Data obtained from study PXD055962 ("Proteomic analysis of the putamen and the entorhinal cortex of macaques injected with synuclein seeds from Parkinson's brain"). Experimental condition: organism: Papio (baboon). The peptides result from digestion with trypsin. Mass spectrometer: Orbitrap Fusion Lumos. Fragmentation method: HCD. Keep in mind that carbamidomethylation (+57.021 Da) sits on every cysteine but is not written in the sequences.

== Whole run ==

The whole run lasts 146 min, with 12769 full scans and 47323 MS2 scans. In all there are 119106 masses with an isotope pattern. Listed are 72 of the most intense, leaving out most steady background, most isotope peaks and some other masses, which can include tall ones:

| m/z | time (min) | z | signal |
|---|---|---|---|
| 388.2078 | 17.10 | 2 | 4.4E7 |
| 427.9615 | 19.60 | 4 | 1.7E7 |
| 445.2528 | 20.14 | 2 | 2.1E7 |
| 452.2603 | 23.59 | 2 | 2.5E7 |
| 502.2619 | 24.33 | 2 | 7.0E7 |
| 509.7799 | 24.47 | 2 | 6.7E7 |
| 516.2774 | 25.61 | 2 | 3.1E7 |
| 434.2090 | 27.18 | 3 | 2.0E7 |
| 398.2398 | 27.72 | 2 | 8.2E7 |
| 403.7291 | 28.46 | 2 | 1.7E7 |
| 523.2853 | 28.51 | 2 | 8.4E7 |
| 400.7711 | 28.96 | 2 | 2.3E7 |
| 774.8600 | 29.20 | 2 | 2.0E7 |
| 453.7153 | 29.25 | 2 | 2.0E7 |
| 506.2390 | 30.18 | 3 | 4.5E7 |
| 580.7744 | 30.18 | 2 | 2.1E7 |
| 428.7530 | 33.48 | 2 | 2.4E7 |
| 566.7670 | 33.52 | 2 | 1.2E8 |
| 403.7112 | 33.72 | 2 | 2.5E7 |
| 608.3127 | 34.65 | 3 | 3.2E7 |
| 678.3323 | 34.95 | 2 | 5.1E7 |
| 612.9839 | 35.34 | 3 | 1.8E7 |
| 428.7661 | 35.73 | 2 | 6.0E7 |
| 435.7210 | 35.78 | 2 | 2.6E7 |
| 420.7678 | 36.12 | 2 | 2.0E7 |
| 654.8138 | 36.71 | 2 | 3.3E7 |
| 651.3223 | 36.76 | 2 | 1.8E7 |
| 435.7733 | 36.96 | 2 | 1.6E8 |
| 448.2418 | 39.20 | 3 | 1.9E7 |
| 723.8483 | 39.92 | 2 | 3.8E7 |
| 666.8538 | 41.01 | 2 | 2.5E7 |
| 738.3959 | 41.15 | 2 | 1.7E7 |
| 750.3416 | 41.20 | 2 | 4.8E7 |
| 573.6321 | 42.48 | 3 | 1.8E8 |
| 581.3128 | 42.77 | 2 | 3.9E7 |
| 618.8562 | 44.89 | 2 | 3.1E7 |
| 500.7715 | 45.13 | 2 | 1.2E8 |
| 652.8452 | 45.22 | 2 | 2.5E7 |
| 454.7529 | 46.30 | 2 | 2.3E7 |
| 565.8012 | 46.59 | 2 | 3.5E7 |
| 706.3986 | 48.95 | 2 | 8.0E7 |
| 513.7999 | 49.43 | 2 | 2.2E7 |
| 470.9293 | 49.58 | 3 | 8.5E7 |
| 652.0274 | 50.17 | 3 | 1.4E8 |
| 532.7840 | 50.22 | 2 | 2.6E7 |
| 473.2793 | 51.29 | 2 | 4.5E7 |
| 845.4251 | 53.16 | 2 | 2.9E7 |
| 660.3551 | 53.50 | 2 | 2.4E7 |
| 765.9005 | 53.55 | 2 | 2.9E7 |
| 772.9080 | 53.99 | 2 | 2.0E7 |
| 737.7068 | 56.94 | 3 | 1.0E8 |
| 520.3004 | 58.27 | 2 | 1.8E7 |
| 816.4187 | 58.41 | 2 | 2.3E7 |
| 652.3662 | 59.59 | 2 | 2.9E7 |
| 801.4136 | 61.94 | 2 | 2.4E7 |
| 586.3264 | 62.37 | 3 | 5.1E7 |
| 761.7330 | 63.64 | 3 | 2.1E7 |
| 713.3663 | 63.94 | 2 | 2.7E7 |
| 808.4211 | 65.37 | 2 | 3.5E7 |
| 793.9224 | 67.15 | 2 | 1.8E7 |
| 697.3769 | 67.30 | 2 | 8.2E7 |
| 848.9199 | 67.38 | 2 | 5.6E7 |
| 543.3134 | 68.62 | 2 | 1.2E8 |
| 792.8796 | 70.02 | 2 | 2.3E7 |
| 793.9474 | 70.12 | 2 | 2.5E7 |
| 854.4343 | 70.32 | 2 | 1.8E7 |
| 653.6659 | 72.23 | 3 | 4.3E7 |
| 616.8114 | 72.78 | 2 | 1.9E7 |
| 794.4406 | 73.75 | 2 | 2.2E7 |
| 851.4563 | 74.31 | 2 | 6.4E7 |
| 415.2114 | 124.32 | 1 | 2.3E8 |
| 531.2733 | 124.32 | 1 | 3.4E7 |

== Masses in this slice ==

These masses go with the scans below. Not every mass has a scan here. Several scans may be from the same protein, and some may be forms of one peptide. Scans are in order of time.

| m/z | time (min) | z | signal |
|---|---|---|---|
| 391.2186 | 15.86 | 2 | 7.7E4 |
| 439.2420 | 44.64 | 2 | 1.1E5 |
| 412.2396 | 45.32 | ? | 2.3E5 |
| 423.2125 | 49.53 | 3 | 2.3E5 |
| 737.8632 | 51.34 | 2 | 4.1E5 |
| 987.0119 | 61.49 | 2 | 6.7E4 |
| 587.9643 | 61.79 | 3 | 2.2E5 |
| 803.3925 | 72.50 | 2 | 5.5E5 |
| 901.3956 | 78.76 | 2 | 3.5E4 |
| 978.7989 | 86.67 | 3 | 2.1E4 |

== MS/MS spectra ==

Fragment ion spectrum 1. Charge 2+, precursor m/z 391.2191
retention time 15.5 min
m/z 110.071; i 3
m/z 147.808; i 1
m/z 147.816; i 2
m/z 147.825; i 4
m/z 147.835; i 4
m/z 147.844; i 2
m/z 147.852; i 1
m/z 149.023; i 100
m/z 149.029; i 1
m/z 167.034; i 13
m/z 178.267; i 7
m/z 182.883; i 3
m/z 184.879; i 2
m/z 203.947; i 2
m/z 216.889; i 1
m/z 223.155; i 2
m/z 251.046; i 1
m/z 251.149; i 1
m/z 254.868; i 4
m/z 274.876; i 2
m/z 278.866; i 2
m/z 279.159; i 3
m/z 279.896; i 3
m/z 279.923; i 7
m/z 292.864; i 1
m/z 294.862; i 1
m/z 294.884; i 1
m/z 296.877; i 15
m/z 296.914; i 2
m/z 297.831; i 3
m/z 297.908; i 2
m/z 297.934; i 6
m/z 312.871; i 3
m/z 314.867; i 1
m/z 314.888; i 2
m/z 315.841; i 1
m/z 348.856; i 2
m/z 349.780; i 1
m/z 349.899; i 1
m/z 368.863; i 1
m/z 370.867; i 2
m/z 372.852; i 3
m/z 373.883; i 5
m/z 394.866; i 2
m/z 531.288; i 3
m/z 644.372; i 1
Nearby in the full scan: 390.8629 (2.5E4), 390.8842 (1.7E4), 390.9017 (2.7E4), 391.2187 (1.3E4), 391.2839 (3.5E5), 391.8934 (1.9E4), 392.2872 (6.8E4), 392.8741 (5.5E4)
Fragment matches: 110.071 = immonium H, 223.155 = a(2), 251.149 = b(2), 531.288 = y(5)
Proposed peptide: LHAPTSR
Confidence: 55%
Runners-up: HLAPTSR - 5%
The order of two neighbouring residues is in doubt.
Protein: Estrogen receptor (ESR1, B6CK19, Papio anubis), if the peptide is right

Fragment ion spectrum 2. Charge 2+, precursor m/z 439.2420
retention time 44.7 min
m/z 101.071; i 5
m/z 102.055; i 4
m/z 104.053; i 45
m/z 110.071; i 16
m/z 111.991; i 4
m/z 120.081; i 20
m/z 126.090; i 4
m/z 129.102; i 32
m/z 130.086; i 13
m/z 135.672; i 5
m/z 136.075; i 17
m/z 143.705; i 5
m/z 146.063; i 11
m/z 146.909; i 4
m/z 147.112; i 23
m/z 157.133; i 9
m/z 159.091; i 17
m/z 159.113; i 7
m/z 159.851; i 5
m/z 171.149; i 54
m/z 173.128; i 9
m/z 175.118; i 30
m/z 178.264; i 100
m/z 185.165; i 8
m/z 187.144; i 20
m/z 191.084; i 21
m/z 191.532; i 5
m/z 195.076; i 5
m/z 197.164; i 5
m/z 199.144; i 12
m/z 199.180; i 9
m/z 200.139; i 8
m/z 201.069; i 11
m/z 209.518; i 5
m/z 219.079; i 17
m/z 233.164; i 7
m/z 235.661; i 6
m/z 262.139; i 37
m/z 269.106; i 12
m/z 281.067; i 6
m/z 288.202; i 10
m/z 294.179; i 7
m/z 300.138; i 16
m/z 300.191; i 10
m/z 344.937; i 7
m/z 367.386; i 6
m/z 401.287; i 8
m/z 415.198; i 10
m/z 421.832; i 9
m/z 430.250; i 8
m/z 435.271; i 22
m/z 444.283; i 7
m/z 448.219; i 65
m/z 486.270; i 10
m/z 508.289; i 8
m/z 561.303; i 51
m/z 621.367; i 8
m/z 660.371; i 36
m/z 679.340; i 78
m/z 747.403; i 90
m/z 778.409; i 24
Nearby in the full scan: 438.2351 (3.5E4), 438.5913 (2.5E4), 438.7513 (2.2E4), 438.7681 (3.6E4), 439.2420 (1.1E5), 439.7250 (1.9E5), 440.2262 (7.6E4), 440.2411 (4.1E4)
Fragment matches: 102.055 = immonium E, 120.081 = immonium F, 171.149 = a(2), 175.118 = y(1), 199.144 = b(2), 288.202 = y(2), 300.191 = a(3), 435.271 = y(3), 679.340 = y(5), 778.409 = y(6)
Proposed peptide: VVEDFLR
Confidence: 95%
Protein: Pitrilysin metallopeptidase 1 (PITRM1, A0A096P389, Papio anubis)
Likely interfering peptide: MSVIWDK [z=2] - 147.112 = y(1), 219.079 = b(2), 262.139 = y(2), 448.219 = y(3), 561.303 = y(4), 660.371 = y(5), 747.403 = y(6)

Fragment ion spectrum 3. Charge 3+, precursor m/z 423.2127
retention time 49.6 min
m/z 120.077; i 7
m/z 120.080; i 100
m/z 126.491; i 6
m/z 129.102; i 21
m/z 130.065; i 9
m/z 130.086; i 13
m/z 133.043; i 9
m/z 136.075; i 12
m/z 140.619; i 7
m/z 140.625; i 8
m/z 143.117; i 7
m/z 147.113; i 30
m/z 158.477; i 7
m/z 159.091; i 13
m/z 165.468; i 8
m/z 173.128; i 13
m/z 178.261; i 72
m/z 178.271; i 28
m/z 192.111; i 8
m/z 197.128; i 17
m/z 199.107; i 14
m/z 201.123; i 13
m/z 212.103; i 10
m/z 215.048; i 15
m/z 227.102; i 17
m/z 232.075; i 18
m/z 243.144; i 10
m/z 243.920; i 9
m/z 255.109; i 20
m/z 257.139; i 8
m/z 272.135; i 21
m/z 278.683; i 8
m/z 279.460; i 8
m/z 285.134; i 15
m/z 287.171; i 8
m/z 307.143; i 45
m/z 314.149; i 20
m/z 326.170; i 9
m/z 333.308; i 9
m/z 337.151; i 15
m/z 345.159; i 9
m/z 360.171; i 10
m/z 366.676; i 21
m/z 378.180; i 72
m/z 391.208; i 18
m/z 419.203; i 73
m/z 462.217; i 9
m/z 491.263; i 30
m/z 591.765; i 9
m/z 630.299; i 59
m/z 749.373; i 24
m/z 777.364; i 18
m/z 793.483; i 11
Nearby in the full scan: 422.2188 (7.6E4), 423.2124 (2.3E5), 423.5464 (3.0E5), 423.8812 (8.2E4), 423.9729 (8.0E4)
Fragment matches: 120.080 = immonium F, 129.102 = y(1)-H2O, 130.086 = y(1)-NH3, 133.043 = immonium C(cam), 147.113 = y(1), 212.103 = int(PN), 232.075 = int(AC), 255.109 = b(2)-NH3, 272.135 = b(2), 307.143 = y(2), 345.159 = int(LAC), 360.171 = y(3)-H2O, 378.180 = y(3), 391.208 = a(3), 419.203 = b(3), 491.263 = y(4), 630.299 = b(5), 749.373 = a(6), 777.364 = b(6)
Proposed peptide: DRFPNFLACK
Confidence: 99%
Protein: NADH dehydrogenase [ubiquinone] 1 beta subcomplex subunit 7 (NDUFB7, A0A0A0MU83, Papio anubis)

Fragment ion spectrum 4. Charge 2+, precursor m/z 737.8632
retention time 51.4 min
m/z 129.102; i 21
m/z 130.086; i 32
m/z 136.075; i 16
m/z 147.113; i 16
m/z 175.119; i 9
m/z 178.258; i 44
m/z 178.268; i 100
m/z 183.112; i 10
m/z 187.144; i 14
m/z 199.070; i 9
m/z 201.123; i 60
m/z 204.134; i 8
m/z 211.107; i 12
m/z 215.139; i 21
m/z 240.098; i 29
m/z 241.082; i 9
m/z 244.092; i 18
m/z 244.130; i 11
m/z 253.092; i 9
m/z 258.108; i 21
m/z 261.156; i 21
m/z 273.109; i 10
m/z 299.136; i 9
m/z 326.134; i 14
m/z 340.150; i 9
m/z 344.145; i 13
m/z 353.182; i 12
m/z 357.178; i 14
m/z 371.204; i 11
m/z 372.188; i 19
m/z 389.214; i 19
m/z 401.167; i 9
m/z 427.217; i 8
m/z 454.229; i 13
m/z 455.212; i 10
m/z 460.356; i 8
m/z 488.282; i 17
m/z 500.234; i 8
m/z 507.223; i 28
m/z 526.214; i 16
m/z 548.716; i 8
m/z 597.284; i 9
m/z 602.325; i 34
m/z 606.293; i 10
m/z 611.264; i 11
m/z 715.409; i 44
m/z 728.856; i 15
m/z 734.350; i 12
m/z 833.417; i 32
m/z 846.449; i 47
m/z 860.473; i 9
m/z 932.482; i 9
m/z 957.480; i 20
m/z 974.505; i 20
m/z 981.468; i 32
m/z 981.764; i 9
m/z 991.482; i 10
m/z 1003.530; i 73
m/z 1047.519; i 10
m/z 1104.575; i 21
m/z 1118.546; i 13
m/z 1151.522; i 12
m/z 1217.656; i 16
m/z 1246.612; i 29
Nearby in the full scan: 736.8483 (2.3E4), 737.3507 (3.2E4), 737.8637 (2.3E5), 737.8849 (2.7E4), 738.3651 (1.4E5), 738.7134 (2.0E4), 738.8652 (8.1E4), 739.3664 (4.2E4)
Fragment matches: 129.102 = y(1)-H2O, 130.086 = y(1)-NH3, 147.113 = y(1), 204.134 = y(2), 244.092 = b(2), 340.150 = b(3)-NH3, 357.178 = b(3), 507.223 = y(4), 526.214 = b(5)-NH3, 606.293 = y(5), 728.856 = parent-H2O++, 734.350 = y(6), 833.417 = y(7), 932.482 = y(8), 1047.519 = y(9), 1118.546 = y(10)
Proposed peptide: QDLADVVQVCE(me)GK
Confidence: 90%
Protein: Cytoplasmic dynein 1 heavy chain 1 (DYNC1H1, A0A2I3M4W4, Papio anubis)

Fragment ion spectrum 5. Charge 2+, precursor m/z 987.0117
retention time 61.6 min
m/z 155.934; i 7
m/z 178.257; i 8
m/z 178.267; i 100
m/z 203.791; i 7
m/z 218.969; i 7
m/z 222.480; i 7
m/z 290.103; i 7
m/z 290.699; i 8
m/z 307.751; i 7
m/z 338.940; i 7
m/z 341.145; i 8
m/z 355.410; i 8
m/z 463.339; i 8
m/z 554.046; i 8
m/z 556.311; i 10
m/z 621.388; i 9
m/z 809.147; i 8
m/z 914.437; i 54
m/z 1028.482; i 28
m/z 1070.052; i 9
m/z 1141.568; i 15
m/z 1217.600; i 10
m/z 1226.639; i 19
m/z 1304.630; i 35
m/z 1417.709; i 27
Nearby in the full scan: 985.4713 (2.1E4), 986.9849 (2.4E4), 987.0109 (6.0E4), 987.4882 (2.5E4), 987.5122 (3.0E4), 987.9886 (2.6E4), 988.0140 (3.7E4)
Fragment matches: 556.311 = b(5), 914.437 = y(7), 1028.482 = y(8), 1141.568 = y(9), 1304.630 = y(10), 1417.709 = y(11)
Proposed peptide: ITNQVIYLNPPIEE(me)CR
Confidence: 20%
Runners-up: ITNQVIYLNPPIE(me)ECR - 20%
Same sequence; the site is what is uncertain.
Protein: Cytoplasmic dynein 1 heavy chain 1 (DYNC1H1, A0A2I3M4W4, Papio anubis), if the peptide is right

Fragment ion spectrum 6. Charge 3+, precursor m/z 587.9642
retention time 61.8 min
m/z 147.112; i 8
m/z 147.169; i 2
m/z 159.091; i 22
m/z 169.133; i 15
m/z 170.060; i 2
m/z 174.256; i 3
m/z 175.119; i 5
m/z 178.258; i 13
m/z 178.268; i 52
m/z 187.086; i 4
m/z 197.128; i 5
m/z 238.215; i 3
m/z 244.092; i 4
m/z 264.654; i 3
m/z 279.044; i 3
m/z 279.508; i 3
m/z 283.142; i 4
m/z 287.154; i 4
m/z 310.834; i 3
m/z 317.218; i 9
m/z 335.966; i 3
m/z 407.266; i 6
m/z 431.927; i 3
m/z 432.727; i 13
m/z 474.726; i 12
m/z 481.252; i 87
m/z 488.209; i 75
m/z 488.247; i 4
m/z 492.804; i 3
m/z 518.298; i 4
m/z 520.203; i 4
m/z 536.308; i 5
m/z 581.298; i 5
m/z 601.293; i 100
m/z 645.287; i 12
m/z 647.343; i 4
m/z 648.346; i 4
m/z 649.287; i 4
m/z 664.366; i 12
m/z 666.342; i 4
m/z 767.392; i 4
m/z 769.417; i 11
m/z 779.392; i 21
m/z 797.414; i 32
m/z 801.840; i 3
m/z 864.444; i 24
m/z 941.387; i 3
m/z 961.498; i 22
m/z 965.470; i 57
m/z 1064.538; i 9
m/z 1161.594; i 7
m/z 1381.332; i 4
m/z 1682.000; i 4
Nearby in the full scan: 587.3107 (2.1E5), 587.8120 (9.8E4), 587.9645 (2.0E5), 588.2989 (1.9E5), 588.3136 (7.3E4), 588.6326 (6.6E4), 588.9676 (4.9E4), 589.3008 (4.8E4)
Fragment matches: 147.112 = y(1), 159.091 = immonium W, 169.133 = int(PV-CO), 197.128 = int(PV), 244.092 = int(DQ), 407.266 = y(3), 474.726 = y(7)-NH3++, 488.209 = b(4), 518.298 = y(4)-H2O, 520.203 = int(DQEF), 536.308 = y(4), 581.298 = y(9)++, 601.293 = b(5), 647.343 = y(5)-NH3, 664.366 = y(5), 769.417 = a(7), 779.392 = y(6), 797.414 = b(7), 965.470 = y(7), 1064.538 = y(8), 1161.594 = y(9)
Proposed peptide: RTDDIPVWDQEFLK
Confidence: 99%
Protein: S-phase kinase-associated protein 1 (SKP1, A0A096MSB4, Papio anubis)

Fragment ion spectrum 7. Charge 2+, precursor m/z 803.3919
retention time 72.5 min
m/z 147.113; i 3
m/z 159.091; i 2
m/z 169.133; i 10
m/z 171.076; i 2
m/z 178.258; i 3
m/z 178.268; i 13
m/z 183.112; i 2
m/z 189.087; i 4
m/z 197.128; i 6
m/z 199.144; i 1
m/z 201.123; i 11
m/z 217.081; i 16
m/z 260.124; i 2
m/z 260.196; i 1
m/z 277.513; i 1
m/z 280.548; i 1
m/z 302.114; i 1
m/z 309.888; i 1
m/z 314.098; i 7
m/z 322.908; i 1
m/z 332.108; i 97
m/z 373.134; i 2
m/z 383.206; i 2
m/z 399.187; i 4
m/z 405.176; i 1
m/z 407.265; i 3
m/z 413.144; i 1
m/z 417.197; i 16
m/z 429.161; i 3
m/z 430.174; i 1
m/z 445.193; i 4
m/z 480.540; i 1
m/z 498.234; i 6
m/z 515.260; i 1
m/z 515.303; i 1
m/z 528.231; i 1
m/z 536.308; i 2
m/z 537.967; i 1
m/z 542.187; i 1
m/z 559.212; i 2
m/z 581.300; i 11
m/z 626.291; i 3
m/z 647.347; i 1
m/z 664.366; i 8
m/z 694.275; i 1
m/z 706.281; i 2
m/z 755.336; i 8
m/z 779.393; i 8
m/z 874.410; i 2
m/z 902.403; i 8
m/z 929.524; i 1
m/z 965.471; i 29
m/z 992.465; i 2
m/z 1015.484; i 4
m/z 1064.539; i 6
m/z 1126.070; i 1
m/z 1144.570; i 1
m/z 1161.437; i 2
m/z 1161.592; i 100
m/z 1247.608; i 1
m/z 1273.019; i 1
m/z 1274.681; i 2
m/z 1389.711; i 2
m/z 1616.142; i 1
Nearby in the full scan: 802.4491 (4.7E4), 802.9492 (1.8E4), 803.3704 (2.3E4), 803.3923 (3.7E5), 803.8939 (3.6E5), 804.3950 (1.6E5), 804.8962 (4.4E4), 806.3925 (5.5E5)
Relative to scan 6, the neutral mass is about 156.10 Da lighter. The peaks in common include that scan's y(3), y(4), y(5), y(6), y(7), y(8), y(9) and y(9)++. Moved by the same mass: that scan's b(4) to 332.108 (b(3) here), b(5) to 445.193 (b(4) here).
Fragment matches: 147.113 = y(1), 159.091 = immonium W, 169.133 = int(PV-CO), 189.087 = a(2), 197.128 = int(PV), 217.081 = b(2), 260.196 = y(2), 302.114 = int(WD), 314.098 = b(3)-H2O, 332.108 = b(3), 373.134 = int(DQE), 383.206 = int(PVW), 405.176 = int(QEF), 407.265 = y(3), 417.197 = a(4), 430.174 = int(WDQ), 445.193 = b(4), 498.234 = int(PVWD), 536.308 = y(4), 559.212 = int(WDQE), 581.300 = y(9)++, 626.291 = int(PVWDQ), 664.366 = y(5), 755.336 = int(PVWDQE), 779.393 = y(6), 965.471 = y(7), 1064.539 = y(8), 1144.570 = y(9)-NH3, 1161.592 = y(9), 1274.681 = y(10), 1389.711 = y(11)
Proposed peptide: TDDIPVWDQEFLK
Confidence: 99%
Protein: S-phase kinase-associated protein 1 (SKP1, A0A096MSB4, Papio anubis)

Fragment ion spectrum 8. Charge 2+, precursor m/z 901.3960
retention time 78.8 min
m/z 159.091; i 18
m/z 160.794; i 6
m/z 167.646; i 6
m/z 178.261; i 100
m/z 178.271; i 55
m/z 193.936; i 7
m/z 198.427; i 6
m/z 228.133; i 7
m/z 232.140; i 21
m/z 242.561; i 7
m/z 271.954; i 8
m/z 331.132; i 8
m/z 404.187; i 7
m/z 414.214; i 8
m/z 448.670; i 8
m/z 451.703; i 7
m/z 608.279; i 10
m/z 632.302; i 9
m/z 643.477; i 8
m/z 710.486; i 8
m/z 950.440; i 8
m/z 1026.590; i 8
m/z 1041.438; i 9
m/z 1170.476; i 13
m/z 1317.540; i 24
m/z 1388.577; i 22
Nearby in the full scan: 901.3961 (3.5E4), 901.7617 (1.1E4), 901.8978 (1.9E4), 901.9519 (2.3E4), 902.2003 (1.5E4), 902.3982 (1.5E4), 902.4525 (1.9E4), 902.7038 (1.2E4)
Fragment matches: 159.091 = immonium W, 228.133 = b(2), 232.140 = y(2), 404.187 = y(4), 414.214 = b(3), 632.302 = y(6), 1041.438 = y(9), 1170.476 = b(9), 1317.540 = y(11), 1388.577 = y(12)
Proposed peptide: LNWAFEMYDLDGDGR
Confidence: 99%
Protein: Hippocalcin-like protein 4 (HPCAL4, A0A096N6T1, Papio anubis)

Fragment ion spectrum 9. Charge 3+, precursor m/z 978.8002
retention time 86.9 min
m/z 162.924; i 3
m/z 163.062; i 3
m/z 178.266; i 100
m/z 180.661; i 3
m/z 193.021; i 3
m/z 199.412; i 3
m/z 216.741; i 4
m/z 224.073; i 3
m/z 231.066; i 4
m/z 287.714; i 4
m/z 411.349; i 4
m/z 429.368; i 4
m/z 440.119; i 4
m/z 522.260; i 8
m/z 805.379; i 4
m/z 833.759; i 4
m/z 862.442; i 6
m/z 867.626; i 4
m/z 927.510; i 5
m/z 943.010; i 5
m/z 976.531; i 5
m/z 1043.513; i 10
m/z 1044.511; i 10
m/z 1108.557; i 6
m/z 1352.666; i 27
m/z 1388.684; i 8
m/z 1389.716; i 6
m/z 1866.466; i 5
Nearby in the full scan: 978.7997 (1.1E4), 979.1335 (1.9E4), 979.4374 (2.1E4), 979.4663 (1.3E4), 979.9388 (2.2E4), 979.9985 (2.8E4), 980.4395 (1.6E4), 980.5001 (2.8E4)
Fragment matches: 522.260 = y(9)++, 1043.513 = y(9), 1044.511 = y(9) 13C, 1388.684 = y(12)
Proposed peptide: YLGDTSVEPDPLQMPTFPPDYGLPER
Confidence: 60%
Protein: NADH dehydrogenase [ubiquinone] 1 beta subcomplex subunit 7 (NDUFB7, A0A0A0MU83, Papio anubis), if the peptide is right

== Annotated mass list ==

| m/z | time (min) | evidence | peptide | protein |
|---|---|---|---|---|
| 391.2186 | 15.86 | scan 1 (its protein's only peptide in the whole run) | LHAPTSR (uncertain) | ESR1, if the peptide is right (rests on one peptide) |
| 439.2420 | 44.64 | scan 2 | VVEDFLR | PITRM1 |
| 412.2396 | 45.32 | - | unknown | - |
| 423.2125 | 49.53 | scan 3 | DRFPNFLACK | NDUFB7 |
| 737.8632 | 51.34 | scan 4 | QDLADVVQVCE(me)GK | DYNC1H1 |
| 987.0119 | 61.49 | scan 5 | ITNQVIYLNPPIEE(me)CR (only a guess) | DYNC1H1, if the peptide is right |
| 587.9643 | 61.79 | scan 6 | RTDDIPVWDQEFLK | SKP1 |
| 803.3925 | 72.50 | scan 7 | TDDIPVWDQEFLK | SKP1 |
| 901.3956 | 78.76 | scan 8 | LNWAFEMYDLDGDGR | HPCAL4 |
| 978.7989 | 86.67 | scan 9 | YLGDTSVEPDPLQMPTFPPDYGLPER (uncertain) | NDUFB7, if the peptide is right |

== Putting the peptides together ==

- Scans 6 and 7: 2 peptides of S-phase kinase-associated protein 1 (SKP1, A0A096MSB4, Papio anubis). These scans cover residues 81-94 of its 163 residues.